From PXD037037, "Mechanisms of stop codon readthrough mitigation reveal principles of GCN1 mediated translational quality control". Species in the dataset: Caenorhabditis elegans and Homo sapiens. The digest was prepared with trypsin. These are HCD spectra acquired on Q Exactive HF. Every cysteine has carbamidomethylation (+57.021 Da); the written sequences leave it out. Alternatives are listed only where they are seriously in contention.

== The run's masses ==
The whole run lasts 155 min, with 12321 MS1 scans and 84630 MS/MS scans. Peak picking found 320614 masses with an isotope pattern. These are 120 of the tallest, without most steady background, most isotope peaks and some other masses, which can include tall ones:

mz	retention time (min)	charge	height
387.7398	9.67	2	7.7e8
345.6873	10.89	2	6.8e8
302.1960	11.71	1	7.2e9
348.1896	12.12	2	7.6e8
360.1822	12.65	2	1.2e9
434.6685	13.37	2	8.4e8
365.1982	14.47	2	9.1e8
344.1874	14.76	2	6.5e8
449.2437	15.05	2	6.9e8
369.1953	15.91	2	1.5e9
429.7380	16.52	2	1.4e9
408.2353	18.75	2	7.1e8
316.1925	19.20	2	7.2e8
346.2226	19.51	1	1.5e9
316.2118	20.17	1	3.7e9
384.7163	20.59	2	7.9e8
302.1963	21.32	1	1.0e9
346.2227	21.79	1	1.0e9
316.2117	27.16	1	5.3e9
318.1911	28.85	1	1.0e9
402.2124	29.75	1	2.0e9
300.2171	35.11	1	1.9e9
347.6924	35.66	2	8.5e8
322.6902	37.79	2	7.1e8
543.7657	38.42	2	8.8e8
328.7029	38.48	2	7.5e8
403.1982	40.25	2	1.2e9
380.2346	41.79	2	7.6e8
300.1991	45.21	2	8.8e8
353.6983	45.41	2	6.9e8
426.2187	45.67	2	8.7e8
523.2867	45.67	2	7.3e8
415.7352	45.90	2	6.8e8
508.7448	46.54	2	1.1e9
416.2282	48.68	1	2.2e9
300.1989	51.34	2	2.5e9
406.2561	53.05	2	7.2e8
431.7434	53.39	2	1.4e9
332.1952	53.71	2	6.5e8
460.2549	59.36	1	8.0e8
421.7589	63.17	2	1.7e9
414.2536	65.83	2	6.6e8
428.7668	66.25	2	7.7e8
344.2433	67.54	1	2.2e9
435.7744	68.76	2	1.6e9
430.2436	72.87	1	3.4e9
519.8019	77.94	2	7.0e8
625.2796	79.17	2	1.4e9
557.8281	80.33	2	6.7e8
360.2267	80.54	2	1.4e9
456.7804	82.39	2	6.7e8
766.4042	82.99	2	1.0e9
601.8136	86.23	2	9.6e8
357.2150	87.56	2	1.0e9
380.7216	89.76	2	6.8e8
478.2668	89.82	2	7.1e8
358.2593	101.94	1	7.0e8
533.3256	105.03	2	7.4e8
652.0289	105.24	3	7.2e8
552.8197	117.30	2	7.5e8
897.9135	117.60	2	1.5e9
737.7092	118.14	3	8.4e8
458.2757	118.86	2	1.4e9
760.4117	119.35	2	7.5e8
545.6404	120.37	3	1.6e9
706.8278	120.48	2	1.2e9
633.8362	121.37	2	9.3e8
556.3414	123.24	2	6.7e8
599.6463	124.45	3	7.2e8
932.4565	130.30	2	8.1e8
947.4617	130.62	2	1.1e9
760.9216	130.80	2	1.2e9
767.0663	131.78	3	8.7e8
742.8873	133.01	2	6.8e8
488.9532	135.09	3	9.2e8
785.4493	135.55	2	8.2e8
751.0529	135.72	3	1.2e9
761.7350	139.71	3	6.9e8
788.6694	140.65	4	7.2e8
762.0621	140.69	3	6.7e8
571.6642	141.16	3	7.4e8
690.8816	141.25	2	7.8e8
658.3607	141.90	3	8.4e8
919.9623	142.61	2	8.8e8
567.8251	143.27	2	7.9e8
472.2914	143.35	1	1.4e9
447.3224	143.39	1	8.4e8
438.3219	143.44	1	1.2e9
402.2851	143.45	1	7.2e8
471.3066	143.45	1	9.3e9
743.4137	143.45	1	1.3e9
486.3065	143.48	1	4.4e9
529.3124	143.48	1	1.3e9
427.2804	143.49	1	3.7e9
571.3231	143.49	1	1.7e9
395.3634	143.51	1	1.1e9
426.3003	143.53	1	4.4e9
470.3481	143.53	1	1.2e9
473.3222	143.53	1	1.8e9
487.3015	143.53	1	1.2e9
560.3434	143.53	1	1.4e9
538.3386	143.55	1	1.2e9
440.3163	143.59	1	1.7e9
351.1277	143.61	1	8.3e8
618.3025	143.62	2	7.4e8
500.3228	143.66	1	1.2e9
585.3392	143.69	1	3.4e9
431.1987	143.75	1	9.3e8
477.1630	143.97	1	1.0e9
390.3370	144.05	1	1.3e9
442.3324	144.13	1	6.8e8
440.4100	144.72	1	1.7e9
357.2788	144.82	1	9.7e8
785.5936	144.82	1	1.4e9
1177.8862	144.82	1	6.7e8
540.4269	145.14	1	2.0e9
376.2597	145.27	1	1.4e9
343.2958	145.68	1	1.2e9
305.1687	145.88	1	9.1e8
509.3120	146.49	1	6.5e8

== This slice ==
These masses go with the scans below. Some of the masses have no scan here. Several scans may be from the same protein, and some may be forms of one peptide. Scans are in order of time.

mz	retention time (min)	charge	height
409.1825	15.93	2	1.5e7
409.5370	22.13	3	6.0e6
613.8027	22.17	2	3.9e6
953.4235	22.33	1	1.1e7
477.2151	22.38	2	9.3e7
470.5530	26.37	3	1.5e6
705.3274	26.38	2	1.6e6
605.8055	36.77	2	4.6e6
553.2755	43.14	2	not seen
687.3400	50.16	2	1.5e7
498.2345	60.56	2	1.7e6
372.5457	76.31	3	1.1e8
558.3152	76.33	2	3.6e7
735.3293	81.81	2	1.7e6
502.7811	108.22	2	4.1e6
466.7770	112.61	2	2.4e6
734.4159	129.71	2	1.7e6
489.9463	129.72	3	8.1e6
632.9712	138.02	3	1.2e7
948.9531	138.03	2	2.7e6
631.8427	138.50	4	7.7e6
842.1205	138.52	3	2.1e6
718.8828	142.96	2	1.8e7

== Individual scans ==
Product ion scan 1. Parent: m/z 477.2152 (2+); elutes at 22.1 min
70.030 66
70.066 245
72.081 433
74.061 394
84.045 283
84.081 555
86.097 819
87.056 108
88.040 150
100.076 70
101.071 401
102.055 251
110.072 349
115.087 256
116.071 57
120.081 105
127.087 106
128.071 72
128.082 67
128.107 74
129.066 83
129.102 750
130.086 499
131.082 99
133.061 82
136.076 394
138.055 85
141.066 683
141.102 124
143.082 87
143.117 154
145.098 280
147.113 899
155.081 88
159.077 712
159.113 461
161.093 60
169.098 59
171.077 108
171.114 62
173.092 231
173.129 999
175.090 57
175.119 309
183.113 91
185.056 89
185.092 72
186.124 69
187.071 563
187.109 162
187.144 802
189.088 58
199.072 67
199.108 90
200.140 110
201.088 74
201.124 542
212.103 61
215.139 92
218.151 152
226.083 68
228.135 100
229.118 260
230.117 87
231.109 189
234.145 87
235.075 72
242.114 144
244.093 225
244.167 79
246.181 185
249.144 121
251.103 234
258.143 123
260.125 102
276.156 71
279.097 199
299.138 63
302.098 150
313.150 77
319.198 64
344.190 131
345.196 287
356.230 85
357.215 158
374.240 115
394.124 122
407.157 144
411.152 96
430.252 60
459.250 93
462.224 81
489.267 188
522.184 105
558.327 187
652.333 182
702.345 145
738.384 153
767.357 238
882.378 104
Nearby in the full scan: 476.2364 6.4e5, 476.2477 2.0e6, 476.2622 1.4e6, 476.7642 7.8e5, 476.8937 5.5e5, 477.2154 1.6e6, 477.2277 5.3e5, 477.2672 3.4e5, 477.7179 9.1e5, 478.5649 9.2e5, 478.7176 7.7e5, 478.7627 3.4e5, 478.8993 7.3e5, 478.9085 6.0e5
Call: ADDYDQVK
Conf.: 0.99
Labelled peaks: 72.081 -> Imm-V | 84.045 -> Imm-Q-17 | 84.081 -> Imm-K-17 | 88.040 -> Imm-D | 101.071 -> Imm-Q | 129.102 -> y1-18 | 130.086 -> y1-17 | 136.076 -> Imm-Y | 147.113 -> y1 | 159.077 -> a2 | 187.071 -> b2 | 246.181 -> y2 | 302.098 -> b3 | 356.230 -> y3-18 | 357.215 -> y3-17 | 374.240 -> y3 | 394.124 -> DDY internal | 407.157 -> YDQ internal | 489.267 -> y4 | 522.184 -> DYDQ internal | 652.333 -> y5 | 767.357 -> y6 | 882.378 -> y7

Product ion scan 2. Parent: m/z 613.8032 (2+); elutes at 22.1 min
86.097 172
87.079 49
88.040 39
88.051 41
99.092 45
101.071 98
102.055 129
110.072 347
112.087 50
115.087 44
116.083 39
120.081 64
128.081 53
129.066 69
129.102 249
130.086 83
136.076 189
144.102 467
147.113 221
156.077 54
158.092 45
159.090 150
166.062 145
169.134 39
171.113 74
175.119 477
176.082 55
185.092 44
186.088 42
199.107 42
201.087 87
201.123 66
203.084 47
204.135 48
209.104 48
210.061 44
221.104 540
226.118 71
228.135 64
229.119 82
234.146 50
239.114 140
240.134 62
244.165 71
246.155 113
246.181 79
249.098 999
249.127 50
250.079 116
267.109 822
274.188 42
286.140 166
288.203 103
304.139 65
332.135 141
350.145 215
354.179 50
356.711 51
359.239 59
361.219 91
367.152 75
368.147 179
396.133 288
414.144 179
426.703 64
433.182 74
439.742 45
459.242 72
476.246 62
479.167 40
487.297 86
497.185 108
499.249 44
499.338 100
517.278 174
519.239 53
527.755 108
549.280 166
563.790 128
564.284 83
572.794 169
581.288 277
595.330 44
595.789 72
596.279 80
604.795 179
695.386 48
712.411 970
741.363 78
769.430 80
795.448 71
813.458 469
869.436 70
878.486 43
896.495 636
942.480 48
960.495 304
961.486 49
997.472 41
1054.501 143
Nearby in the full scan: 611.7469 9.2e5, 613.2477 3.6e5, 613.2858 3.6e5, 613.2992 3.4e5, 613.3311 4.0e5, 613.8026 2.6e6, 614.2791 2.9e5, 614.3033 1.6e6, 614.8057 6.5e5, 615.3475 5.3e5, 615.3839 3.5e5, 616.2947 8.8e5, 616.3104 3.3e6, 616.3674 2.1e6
Call: EHM(+15.99)TPQQLAR
Conf.: 0.99
Labelled peaks: 86.097 -> Imm-L/I | 101.071 -> Imm-Q | 102.055 -> a1 | 110.072 -> Imm-H | 112.087 -> Imm-R-17 | 158.092 -> y1-17 | 171.113 -> TP-28 internal | 175.119 -> y1 | 199.107 -> TP internal | 226.118 -> PQ internal | 239.114 -> a2 | 246.155 -> y2 | 249.098 -> b2-18 | 267.109 -> b2 | 350.145 -> b3-64 | 354.179 -> PQQ internal | 356.711 -> y6^2+ | 359.239 -> y3 | 396.133 -> b3-18 | 414.144 -> b3 | 487.297 -> y4 | 497.185 -> b4-18 | 517.278 -> y9-64^2+ | 549.280 -> y9^2+ | 604.795 -> parent-18^2+ | 695.386 -> y6-17 | 712.411 -> y6 | 795.448 -> y7-18 | 813.458 -> y7 | 896.495 -> y8-64 | 942.480 -> y8-18 | 960.495 -> y8

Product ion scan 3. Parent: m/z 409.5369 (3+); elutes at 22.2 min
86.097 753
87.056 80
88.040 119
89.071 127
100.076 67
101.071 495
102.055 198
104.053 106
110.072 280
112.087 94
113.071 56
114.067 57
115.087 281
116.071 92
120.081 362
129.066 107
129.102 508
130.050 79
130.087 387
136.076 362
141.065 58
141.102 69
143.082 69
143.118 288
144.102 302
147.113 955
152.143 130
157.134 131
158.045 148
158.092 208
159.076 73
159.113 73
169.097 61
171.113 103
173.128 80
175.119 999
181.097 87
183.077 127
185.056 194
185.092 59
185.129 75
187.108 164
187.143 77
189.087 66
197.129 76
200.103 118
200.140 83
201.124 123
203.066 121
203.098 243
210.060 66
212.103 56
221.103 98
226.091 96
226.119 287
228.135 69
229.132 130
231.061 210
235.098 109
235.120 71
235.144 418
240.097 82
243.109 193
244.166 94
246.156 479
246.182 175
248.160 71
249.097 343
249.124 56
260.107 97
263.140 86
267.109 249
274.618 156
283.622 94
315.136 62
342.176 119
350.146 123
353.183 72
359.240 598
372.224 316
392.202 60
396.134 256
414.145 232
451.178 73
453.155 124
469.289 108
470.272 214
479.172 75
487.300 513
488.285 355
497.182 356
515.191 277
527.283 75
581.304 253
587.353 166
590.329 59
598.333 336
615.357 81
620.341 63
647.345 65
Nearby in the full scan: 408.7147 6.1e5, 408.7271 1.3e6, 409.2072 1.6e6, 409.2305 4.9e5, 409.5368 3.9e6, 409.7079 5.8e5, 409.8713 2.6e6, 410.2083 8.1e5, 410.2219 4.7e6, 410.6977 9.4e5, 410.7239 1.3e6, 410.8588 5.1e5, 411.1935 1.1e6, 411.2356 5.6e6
Same neutral mass as scan 2, at another charge and at about the same time. Recurring here: scan 2's b2, b3, y1, y2, y3 and y4.
Call: EHM(+15.99)TPQQLAR
Conf.: 0.99
Labelled peaks: 86.097 -> Imm-L/I | 101.071 -> Imm-Q | 102.055 -> a1 | 104.053 -> Imm-M | 110.072 -> Imm-H | 112.087 -> Imm-R-17 | 158.092 -> y1-17 | 175.119 -> y1 | 229.132 -> y2-17 | 246.156 -> y2 | 249.097 -> b2-18 | 267.109 -> b2 | 350.146 -> b3-64 | 359.240 -> y3 | 396.134 -> b3-18 | 414.145 -> b3 | 469.289 -> y4-18 | 470.272 -> y4-17 | 487.300 -> y4 | 497.182 -> b4-18 | 515.191 -> b4 | 598.333 -> y5-17 | 615.357 -> y5

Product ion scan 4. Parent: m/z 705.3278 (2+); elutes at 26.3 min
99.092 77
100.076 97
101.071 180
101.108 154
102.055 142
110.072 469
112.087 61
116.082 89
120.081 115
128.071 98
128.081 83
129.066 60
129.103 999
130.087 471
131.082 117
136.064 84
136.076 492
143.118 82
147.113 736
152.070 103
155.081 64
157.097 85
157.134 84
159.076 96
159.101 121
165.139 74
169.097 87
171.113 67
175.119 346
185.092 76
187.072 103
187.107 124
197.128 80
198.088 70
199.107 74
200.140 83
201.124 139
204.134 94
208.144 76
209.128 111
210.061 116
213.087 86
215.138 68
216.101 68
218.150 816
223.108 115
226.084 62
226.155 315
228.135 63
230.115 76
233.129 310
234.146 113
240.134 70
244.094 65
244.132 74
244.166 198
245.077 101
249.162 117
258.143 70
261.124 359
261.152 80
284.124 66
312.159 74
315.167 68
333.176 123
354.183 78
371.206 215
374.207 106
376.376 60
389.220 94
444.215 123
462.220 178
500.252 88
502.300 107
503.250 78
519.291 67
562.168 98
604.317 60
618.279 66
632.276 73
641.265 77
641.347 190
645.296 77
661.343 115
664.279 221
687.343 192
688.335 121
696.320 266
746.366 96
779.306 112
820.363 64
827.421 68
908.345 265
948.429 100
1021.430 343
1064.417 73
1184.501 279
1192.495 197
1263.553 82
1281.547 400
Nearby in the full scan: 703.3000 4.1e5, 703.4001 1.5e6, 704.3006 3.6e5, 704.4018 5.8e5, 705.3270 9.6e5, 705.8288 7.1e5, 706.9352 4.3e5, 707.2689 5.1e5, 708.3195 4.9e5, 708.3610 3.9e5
Call: KPYIEDSDEDAK
Conf.: 0.99
Labelled peaks: 101.108 -> a1 | 102.055 -> Imm-E | 129.103 -> y1-18 | 130.087 -> y1-17 | 136.076 -> Imm-Y | 147.113 -> y1 | 159.076 -> DA-28 internal | 187.072 -> DA internal | 200.140 -> y2-18 | 201.124 -> y2-17 | 208.144 -> b2-18 | 209.128 -> b2-17 | 218.150 -> y2 | 226.155 -> b2 | 233.129 -> PY-28 internal | 245.077 -> ED internal | 261.124 -> PY internal | 315.167 -> y3-18 | 333.176 -> y3 | 371.206 -> b3-18 | 374.207 -> PYI internal | 389.220 -> b3 | 444.215 -> y4-18 | 462.220 -> y4 | 502.300 -> b4 | 503.250 -> PYIE internal | 618.279 -> PYIED internal | 632.276 -> b11^2+ | 664.279 -> y6 | 696.320 -> parent-18^2+ | 746.366 -> b6 | 779.306 -> y7 | 908.345 -> y8 | 948.429 -> b8 | 1021.430 -> y9 | 1184.501 -> y10 | 1192.495 -> b10 | 1263.553 -> b11 | 1281.547 -> y11

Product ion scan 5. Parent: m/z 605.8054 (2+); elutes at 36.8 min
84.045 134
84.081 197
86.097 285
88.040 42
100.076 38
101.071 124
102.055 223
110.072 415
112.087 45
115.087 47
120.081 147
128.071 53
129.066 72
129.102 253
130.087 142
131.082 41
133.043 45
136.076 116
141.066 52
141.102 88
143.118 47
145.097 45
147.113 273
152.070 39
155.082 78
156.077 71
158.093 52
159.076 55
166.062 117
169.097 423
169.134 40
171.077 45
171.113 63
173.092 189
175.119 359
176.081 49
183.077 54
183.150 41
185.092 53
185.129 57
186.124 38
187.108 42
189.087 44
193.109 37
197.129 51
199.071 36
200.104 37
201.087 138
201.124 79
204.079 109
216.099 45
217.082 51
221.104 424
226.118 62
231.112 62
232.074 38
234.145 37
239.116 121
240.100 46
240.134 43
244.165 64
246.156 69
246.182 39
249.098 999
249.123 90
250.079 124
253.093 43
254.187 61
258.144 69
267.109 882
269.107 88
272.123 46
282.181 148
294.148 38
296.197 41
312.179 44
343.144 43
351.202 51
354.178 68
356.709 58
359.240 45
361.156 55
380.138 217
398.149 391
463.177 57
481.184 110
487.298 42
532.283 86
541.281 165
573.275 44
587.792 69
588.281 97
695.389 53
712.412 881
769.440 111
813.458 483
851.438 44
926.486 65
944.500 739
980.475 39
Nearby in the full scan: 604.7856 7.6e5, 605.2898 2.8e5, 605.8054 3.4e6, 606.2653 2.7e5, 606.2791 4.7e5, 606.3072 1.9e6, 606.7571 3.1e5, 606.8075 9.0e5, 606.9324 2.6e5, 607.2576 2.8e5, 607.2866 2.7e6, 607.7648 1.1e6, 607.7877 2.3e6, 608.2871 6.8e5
Against scan 3, the neutral mass is about 15.99 Da lighter. The peaks in common include scan 3's b2, y1, y2, y3 and y4. Shifted by that mass: that scan's b3 to 398.149.
Call: EHMTPQQLAR
Conf.: 0.99
Labelled peaks: 84.045 -> Imm-E-18 | 86.097 -> Imm-L/I | 101.071 -> Imm-Q | 102.055 -> a1 | 110.072 -> Imm-H | 112.087 -> Imm-R-17 | 158.093 -> y1-17 | 175.119 -> y1 | 185.129 -> LA internal | 226.118 -> PQ internal | 239.116 -> a2 | 246.156 -> y2 | 249.098 -> b2-18 | 267.109 -> b2 | 269.107 -> HM internal | 354.178 -> PQQ internal | 356.709 -> y6^2+ | 359.240 -> y3 | 380.138 -> b3-18 | 398.149 -> b3 | 481.184 -> b4-18 | 487.298 -> y4 | 541.281 -> y9^2+ | 695.389 -> y6-17 | 712.412 -> y6 | 813.458 -> y7 | 926.486 -> y8-18 | 944.500 -> y8

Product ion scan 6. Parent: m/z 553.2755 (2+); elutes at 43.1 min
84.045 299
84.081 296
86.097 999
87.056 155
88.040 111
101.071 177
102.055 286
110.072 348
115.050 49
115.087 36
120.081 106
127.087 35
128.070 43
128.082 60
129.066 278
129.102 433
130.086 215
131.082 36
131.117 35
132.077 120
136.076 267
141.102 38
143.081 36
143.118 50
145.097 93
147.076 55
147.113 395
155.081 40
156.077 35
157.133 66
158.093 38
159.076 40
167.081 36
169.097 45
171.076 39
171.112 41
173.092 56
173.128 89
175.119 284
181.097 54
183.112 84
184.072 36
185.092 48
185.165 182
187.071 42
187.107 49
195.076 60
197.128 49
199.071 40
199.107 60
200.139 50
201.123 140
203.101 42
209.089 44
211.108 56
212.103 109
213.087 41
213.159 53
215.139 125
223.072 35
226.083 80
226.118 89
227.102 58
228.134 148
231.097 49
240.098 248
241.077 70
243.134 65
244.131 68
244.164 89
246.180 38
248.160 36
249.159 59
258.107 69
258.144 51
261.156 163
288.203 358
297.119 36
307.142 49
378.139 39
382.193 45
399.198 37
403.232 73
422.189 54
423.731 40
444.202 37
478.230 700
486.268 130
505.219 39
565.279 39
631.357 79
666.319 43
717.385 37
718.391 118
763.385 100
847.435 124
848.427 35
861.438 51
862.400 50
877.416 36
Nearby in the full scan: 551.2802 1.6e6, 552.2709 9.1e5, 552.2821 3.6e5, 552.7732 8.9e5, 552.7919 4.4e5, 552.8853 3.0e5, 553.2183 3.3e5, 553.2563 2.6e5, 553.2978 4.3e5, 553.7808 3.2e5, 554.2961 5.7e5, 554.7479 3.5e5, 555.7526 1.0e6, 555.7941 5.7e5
Call: unassigned

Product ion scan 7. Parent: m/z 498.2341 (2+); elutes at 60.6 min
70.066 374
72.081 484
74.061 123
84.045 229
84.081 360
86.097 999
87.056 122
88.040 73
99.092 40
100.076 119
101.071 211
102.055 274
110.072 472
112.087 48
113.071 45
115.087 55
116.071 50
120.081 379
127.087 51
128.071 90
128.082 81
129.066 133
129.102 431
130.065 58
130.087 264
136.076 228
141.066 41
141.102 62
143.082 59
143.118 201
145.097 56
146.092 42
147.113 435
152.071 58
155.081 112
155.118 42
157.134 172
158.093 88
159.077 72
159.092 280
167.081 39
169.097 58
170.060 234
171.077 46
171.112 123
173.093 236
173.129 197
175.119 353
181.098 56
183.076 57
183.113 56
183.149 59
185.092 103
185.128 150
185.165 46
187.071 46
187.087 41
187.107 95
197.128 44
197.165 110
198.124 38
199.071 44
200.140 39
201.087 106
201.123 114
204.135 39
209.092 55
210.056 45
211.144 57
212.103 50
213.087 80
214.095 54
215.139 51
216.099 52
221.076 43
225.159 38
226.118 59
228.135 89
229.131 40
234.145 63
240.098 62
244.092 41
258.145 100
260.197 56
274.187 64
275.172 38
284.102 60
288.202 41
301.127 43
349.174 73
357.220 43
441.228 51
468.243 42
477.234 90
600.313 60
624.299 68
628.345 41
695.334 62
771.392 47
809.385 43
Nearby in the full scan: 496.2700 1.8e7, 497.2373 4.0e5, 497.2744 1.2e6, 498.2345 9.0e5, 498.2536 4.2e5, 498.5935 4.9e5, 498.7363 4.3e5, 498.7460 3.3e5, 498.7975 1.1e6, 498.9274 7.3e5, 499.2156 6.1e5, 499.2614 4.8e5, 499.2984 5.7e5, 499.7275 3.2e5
Call: WNAFGASDK
Conf.: 0.99
Labelled peaks: 84.081 -> Imm-K-17 | 87.056 -> Imm-N | 88.040 -> Imm-D | 120.081 -> Imm-F | 129.102 -> y1-18 | 130.087 -> y1-17 | 147.113 -> y1 | 159.092 -> Imm-W | 284.102 -> b2-17 | 301.127 -> b2 | 349.174 -> y3 | 477.234 -> y5 | 624.299 -> y6 | 695.334 -> y7 | 809.385 -> y8

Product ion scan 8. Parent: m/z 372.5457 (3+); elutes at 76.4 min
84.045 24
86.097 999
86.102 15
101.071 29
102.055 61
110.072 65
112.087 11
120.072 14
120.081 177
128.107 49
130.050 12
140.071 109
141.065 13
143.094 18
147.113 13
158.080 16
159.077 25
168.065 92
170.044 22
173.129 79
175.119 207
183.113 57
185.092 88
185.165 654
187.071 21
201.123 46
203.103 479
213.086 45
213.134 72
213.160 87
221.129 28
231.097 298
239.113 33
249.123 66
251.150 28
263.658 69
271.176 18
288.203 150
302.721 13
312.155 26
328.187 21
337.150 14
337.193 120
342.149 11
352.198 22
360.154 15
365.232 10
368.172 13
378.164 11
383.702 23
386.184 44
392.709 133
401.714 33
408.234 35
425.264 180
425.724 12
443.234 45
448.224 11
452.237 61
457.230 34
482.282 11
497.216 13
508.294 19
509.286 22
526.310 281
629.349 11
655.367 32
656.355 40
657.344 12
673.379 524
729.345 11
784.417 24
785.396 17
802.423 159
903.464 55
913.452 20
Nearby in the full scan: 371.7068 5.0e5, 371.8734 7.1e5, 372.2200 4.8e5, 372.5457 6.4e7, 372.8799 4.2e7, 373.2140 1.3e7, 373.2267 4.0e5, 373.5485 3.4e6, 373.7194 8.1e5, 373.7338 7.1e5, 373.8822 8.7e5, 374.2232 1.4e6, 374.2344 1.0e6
Call: LVTEFTHLR
Conf.: 0.99
Labelled peaks: 84.045 -> Imm-E-18 | 86.097 -> Imm-L/I | 102.055 -> Imm-E | 110.072 -> Imm-H | 112.087 -> Imm-R-17 | 120.081 -> Imm-F | 173.129 -> VT-28 internal | 175.119 -> y1 | 183.113 -> VT-18 internal | 185.165 -> a2 | 201.123 -> VT internal | 203.103 -> TE-28 internal | 213.086 -> TE-18 internal | 213.134 -> y3^2+ | 213.160 -> b2 | 221.129 -> FT-28 internal | 231.097 -> TE internal | 239.113 -> TH internal | 249.123 -> FT internal | 251.150 -> HL internal | 263.658 -> y4^2+ | 271.176 -> y2-17 | 288.203 -> y2 | 328.187 -> y5-18^2+ | 337.193 -> y5^2+ | 352.198 -> THL internal | 360.154 -> TEF-18 internal | 368.172 -> FTH-18 internal | 378.164 -> TEF internal | 386.184 -> FTH internal | 392.709 -> y6-18^2+ | 401.714 -> y6^2+ | 408.234 -> y3-17 | 425.264 -> y3 | 443.234 -> y7-18^2+ | 452.237 -> y7^2+ | 508.294 -> y4-18 | 509.286 -> y4-17 | 526.310 -> y4 | 655.367 -> y5-18 | 656.355 -> y5-17 | 673.379 -> y5 | 784.417 -> y6-18 | 785.396 -> y6-17 | 802.423 -> y6 | 903.464 -> y7

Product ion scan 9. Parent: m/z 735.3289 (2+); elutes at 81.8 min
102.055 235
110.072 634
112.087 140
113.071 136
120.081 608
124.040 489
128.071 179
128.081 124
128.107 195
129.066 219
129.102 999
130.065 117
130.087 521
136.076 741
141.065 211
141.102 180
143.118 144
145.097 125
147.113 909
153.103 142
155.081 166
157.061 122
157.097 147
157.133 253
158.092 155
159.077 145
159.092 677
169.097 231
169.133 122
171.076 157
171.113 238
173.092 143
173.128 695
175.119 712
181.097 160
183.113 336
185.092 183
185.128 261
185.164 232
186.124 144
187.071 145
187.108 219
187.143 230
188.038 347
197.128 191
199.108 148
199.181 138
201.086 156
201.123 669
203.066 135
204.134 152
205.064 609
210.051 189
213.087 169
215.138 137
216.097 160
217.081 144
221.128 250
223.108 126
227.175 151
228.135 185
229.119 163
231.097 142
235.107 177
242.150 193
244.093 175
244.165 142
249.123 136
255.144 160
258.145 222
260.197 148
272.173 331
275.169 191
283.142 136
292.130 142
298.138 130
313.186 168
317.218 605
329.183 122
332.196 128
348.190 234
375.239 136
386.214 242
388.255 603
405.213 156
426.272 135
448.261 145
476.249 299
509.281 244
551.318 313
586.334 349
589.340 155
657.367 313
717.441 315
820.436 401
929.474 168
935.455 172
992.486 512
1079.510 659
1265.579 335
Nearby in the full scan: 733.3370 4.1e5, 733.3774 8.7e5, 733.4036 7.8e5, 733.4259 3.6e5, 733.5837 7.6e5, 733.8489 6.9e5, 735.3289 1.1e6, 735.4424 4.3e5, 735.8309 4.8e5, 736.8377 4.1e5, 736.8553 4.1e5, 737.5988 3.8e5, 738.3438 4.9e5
Call: GM(+15.99)WSGDYASINPR
Conf.: 0.99
Labelled peaks: 112.087 -> Imm-R-17 | 136.076 -> Imm-Y | 141.065 -> b2-64 | 158.092 -> y1-17 | 159.092 -> Imm-W | 175.119 -> y1 | 205.064 -> b2 | 255.144 -> y2-17 | 272.173 -> y2 | 329.183 -> y6^2+ | 386.214 -> y3 | 586.334 -> y5 | 657.367 -> y6 | 820.436 -> y7 | 935.455 -> y8 | 992.486 -> y9 | 1079.510 -> y10 | 1265.579 -> y11

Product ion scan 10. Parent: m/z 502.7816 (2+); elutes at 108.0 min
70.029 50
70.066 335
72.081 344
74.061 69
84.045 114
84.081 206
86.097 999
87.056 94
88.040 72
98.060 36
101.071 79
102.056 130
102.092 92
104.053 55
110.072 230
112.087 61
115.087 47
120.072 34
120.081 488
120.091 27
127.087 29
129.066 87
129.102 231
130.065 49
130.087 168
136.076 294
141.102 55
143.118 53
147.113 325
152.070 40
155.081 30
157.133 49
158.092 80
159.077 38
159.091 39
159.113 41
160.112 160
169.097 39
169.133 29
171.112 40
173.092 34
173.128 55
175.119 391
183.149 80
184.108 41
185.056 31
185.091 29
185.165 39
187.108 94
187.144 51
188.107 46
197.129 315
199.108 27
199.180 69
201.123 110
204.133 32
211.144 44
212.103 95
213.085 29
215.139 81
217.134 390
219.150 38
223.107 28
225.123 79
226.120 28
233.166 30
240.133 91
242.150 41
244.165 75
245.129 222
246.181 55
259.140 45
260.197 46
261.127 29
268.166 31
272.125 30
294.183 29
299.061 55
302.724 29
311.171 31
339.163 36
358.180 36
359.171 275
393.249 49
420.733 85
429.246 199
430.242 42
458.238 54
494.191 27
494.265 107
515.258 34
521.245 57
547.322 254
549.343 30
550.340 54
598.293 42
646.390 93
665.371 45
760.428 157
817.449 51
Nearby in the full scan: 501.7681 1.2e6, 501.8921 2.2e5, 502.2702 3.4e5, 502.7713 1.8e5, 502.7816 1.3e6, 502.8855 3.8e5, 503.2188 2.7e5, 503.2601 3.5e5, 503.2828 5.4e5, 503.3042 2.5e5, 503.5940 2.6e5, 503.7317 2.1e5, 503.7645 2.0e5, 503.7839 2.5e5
Call: SDRVGVFPK
Conf.: 0.98
Labelled peaks: 70.066 -> Imm-P | 72.081 -> Imm-V | 84.081 -> Imm-K-17 | 88.040 -> Imm-D | 112.087 -> Imm-R-17 | 120.081 -> Imm-F | 129.102 -> y1-18 | 130.087 -> y1-17 | 147.113 -> y1 | 185.056 -> b2-18 | 244.165 -> y2 | 359.171 -> b3 | 430.242 -> a4 | 458.238 -> b4 | 494.265 -> parent-17^2+ | 515.258 -> b5 | 547.322 -> y5 | 646.390 -> y6

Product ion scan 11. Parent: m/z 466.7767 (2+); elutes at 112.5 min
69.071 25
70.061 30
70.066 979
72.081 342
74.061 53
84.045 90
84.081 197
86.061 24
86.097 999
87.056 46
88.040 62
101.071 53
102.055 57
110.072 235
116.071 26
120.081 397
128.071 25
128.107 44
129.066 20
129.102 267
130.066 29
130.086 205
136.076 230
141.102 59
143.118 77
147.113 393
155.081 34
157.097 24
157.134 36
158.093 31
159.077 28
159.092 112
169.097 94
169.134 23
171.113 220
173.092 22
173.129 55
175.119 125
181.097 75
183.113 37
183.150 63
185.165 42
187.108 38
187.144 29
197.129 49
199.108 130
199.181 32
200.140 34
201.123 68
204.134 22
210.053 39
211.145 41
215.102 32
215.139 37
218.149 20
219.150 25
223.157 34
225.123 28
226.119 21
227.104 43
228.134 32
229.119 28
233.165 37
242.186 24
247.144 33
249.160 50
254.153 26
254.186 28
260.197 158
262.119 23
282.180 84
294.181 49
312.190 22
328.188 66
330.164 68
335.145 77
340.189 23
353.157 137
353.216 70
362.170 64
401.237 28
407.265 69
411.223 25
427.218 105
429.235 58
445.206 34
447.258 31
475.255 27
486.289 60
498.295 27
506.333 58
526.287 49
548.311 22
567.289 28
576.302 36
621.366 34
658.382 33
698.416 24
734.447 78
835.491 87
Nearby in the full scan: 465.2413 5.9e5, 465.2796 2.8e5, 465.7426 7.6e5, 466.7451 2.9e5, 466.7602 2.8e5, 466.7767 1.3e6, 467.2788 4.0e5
Call: PTLDVFIK
Conf.: 0.99
Labelled peaks: 70.066 -> Imm-P | 72.081 -> Imm-V | 74.061 -> Imm-T | 84.081 -> Imm-K-17 | 86.097 -> Imm-L/I | 88.040 -> Imm-D | 120.081 -> Imm-F | 129.102 -> y1-18 | 130.086 -> y1-17 | 147.113 -> y1 | 171.113 -> a2 | 181.097 -> b2-18 | 187.108 -> DV-28 internal | 187.144 -> TL-28 internal | 197.129 -> TL-18 internal | 199.108 -> b2 | 201.123 -> LD-28 internal | 215.102 -> DV internal | 215.139 -> TL internal | 219.150 -> VF-28 internal | 229.119 -> LD internal | 242.186 -> y2-18 | 247.144 -> VF internal | 260.197 -> y2 | 294.181 -> b3-18 | 312.190 -> b3 | 328.188 -> LDV internal | 330.164 -> TLD internal | 362.170 -> DVF internal | 407.265 -> y3 | 427.218 -> b4 | 429.235 -> TLDV internal | 475.255 -> LDVF internal | 498.295 -> a5 | 506.333 -> y4 | 526.287 -> b5 | 621.366 -> y5 | 734.447 -> y6 | 835.491 -> y7

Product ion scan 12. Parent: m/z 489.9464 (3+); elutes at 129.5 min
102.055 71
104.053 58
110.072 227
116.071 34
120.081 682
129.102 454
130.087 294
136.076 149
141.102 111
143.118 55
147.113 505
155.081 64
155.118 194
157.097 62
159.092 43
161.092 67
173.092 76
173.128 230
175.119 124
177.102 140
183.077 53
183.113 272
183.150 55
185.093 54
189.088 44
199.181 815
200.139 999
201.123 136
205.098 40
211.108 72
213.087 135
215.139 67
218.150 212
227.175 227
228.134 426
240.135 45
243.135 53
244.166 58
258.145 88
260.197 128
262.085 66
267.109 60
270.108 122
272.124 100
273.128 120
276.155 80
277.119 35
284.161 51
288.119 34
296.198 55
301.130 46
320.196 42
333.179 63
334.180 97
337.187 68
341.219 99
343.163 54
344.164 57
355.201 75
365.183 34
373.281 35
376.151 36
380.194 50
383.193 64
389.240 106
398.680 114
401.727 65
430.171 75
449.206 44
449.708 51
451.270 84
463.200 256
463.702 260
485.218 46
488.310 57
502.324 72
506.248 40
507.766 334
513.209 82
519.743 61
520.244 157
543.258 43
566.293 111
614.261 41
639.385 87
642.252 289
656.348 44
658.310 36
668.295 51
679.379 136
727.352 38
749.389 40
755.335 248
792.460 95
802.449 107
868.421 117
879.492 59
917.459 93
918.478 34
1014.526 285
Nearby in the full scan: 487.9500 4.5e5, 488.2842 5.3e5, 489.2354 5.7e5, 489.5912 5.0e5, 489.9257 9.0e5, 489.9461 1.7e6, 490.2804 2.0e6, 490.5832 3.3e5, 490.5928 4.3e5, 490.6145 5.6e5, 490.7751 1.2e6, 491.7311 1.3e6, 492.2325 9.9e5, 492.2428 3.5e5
Call: LLNIPDYHEIIK
Conf.: 0.99
Labelled peaks: 102.055 -> Imm-E | 110.072 -> Imm-H | 129.102 -> y1-18 | 130.087 -> y1-17 | 136.076 -> Imm-Y | 147.113 -> y1 | 199.181 -> a2 | 227.175 -> b2 | 260.197 -> y2 | 320.196 -> y5^2+ | 341.219 -> b3 | 373.281 -> y3 | 376.151 -> PDY internal | 380.194 -> HEI internal | 401.727 -> y6^2+ | 430.171 -> YHE internal | 502.324 -> y4 | 507.766 -> y8^2+ | 513.209 -> PDYH internal | 543.258 -> YHEI internal | 639.385 -> y5 | 642.252 -> PDYHE internal | 755.335 -> PDYHEI internal | 802.449 -> y6 | 1014.526 -> y8

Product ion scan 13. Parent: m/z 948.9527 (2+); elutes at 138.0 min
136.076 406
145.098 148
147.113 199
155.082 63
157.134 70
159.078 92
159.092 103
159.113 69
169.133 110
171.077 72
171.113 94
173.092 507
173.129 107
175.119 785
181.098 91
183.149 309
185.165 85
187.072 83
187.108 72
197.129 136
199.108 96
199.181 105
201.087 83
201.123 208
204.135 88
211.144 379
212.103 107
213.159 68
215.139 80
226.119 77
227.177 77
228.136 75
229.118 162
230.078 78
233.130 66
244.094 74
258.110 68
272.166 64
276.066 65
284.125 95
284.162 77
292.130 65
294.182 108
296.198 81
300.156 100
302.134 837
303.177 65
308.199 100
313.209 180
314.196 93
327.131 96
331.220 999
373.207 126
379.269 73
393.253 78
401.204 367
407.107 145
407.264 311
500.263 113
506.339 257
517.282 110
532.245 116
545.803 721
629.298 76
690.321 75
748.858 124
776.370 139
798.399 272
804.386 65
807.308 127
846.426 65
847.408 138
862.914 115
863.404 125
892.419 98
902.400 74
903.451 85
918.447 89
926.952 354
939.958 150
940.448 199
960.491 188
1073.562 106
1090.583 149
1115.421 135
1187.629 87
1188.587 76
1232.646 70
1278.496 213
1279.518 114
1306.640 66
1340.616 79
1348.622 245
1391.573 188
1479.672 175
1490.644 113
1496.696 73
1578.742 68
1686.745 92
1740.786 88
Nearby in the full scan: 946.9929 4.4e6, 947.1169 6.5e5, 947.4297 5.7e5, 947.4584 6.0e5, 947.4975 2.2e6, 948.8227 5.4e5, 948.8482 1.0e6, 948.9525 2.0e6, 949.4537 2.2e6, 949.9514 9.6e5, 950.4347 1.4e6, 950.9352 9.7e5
Call: TAEVMCDILAFEADRR
Conf.: 0.99
Labelled peaks: 145.098 -> a2 | 155.082 -> b2-18 | 159.078 -> AD-28 internal | 173.092 -> b2 | 175.119 -> y1 | 187.072 -> AD internal | 199.181 -> IL-28 internal | 201.087 -> AE internal | 201.123 -> EV-28 internal | 227.177 -> IL internal | 229.118 -> EV internal | 276.066 -> CD internal | 284.125 -> b3-18 | 300.156 -> AEV internal | 302.134 -> b3 | 313.209 -> y2-18 | 314.196 -> y2-17 | 331.220 -> y2 | 373.207 -> a4 | 401.204 -> b4 | 407.107 -> MCD internal | 500.263 -> y4-17 | 517.282 -> y4 | 532.245 -> b5 | 545.803 -> y9^2+ | 629.298 -> y5-17 | 748.858 -> y12^2+ | 776.370 -> y6-17 | 798.399 -> y13^2+ | 807.308 -> b7 | 846.426 -> y7-18 | 847.408 -> y7-17 | 862.914 -> y14^2+ | 939.958 -> parent-18^2+ | 940.448 -> parent-17^2+ | 960.491 -> y8-17 | 1073.562 -> y9-17 | 1090.583 -> y9 | 1187.629 -> y10-18 | 1188.587 -> y10-17 | 1348.622 -> y11-17 | 1479.672 -> y12-17 | 1496.696 -> y12 | 1578.742 -> y13-17

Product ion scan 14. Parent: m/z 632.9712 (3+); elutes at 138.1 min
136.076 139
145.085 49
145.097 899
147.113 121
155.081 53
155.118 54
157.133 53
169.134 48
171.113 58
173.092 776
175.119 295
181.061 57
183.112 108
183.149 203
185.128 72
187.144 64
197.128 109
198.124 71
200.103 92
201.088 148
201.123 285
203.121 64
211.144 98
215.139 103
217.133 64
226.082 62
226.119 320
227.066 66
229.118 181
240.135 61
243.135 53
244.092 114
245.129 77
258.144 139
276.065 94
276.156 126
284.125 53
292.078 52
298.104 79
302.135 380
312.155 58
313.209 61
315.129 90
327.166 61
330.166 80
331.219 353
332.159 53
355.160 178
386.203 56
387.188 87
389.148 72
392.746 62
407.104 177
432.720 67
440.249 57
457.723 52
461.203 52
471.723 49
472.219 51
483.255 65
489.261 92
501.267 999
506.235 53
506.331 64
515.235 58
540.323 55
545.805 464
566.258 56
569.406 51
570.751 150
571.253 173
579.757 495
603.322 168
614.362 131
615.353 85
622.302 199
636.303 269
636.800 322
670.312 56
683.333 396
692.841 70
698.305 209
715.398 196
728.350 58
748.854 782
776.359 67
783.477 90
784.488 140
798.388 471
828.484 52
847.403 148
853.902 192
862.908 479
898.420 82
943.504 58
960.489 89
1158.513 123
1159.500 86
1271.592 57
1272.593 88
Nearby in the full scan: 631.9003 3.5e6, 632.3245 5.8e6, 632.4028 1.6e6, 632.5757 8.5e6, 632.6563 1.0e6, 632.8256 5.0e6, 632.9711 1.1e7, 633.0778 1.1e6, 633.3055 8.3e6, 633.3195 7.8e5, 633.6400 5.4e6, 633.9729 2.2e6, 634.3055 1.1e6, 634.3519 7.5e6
The same neutral mass as scan 13, in a different charge state and at about the same time. Recurring here: that scan's b2, b3, y1, y2, y9^2+, y12^2+, y13^2+ and y14^2+.
Call: TAEVMCDILAFEADRR
Conf.: 0.99
Labelled peaks: 145.097 -> a2 | 155.081 -> b2-18 | 157.133 -> LA-28 internal | 173.092 -> b2 | 175.119 -> y1 | 185.128 -> LA internal | 201.088 -> AE internal | 201.123 -> EV-28 internal | 229.118 -> EV internal | 276.065 -> CD internal | 284.125 -> b3-18 | 292.078 -> MC internal | 302.135 -> b3 | 313.209 -> y2-18 | 331.219 -> y2 | 389.148 -> CDI internal | 407.104 -> MCD internal | 432.720 -> y7^2+ | 472.219 -> EADR internal | 489.261 -> y8^2+ | 545.805 -> y9^2+ | 603.322 -> y10^2+ | 683.333 -> y11^2+ | 748.854 -> y12^2+ | 798.388 -> y13^2+ | 847.403 -> y7-17 | 853.902 -> y14-18^2+ | 862.908 -> y14^2+ | 898.420 -> y15^2+ | 960.489 -> y8-17
Further peaks fit a co-eluting peptide: KTDSEHPFSEILAQDLTLPQEK/4 at m/z 632.33, with 147.113 -> y1 | 276.156 -> y2 | 501.267 -> y4 | 715.398 -> y6 | 828.484 -> y7 | 943.504 -> y8 | 1158.513 -> b10 | 1271.592 -> b11

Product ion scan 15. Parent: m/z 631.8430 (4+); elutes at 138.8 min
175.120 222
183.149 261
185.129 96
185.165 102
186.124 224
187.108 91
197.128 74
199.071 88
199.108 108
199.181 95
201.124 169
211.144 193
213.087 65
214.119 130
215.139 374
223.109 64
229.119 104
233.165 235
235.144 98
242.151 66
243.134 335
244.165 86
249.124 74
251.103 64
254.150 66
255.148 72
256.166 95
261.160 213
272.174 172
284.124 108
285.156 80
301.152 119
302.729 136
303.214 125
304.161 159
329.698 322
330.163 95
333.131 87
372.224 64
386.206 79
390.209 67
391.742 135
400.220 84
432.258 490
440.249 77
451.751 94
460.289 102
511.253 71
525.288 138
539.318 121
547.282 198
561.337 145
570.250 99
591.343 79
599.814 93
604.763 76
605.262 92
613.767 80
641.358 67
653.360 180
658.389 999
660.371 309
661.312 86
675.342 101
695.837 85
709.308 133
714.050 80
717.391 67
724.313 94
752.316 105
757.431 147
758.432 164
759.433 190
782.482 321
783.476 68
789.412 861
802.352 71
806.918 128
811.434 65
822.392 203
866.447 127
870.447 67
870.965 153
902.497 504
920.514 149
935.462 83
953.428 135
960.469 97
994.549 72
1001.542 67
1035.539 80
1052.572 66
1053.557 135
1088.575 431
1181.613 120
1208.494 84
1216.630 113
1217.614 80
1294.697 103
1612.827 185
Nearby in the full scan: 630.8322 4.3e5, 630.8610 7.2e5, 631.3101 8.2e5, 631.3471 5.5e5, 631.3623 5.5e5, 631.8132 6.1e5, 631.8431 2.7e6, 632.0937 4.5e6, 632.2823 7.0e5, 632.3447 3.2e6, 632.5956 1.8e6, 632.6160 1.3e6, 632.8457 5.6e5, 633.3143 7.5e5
Call: AALESVNVKPDALQWIEIDERK
Conf.: 0.99
Labelled peaks: 256.166 -> b3 | 284.124 -> PDA internal | 301.152 -> SVN internal | 303.214 -> y2 | 386.206 -> y6-18^2+ | 400.220 -> SVNV internal | 432.258 -> y3 | 440.249 -> VKPD internal | 451.751 -> y7^2+ | 547.282 -> y4 | 599.814 -> y9-18^2+ | 660.371 -> y5 | 714.050 -> y18^3+ | 789.412 -> y6 | 806.918 -> y13^2+ | 870.965 -> y14^2+ | 902.497 -> y7 | 920.514 -> y15^2+ | 1088.575 -> y8 | 1216.630 -> y9 | 1612.827 -> y13

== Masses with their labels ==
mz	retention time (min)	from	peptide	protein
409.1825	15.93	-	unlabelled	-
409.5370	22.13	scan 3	EHM(+15.99)TPQQLAR	HIG1 domain-containing protein (Q21524)
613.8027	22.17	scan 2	EHM(+15.99)TPQQLAR	HIG1 domain-containing protein (Q21524)
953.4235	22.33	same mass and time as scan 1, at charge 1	ADDYDQVK	vha-16
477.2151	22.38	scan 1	ADDYDQVK	vha-16
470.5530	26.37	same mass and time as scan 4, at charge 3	KPYIEDSDEDAK	usp-4
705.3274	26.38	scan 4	KPYIEDSDEDAK	usp-4
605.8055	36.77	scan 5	EHMTPQQLAR	HIG1 domain-containing protein (Q21524)
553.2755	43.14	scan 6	unlabelled	-
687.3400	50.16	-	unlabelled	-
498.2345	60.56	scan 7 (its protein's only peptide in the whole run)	WNAFGASDK	clec-84 (rests on one peptide)
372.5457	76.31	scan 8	LVTEFTHLR	vha-16
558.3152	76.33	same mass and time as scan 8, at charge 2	LVTEFTHLR	vha-16
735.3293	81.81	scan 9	GM(+15.99)WSGDYASINPR	usp-4
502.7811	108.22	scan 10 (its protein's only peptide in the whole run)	SDRVGVFPK	cyp-33c3 (rests on one peptide)
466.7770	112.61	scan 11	PTLDVFIK	mrpl-1
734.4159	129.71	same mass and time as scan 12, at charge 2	LLNIPDYHEIIK	cbp-1
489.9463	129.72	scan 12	LLNIPDYHEIIK	cbp-1
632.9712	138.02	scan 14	TAEVMCDILAFEADRR	vha-16
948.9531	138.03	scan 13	TAEVMCDILAFEADRR	vha-16
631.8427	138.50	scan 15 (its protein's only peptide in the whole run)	AALESVNVKPDALQWIEIDERK	glrx-10 (rests on one peptide)
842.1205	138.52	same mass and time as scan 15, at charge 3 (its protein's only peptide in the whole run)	AALESVNVKPDALQWIEIDERK	glrx-10 (rests on one peptide)
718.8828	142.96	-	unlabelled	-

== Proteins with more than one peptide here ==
- Scans 1, 8, 13 and 14: 3 peptides of V-type proton ATPase subunit (vha-16, Q95YD5). These scans cover residues 75-83, 201-216 and 255-262 of its 348 residues.
- Scans 4 and 9: 2 peptides of Ubiquitin carboxyl-terminal hydrolase (usp-4, V6CJY2). These scans cover residues 414-426 and 468-479 of its 980 residues.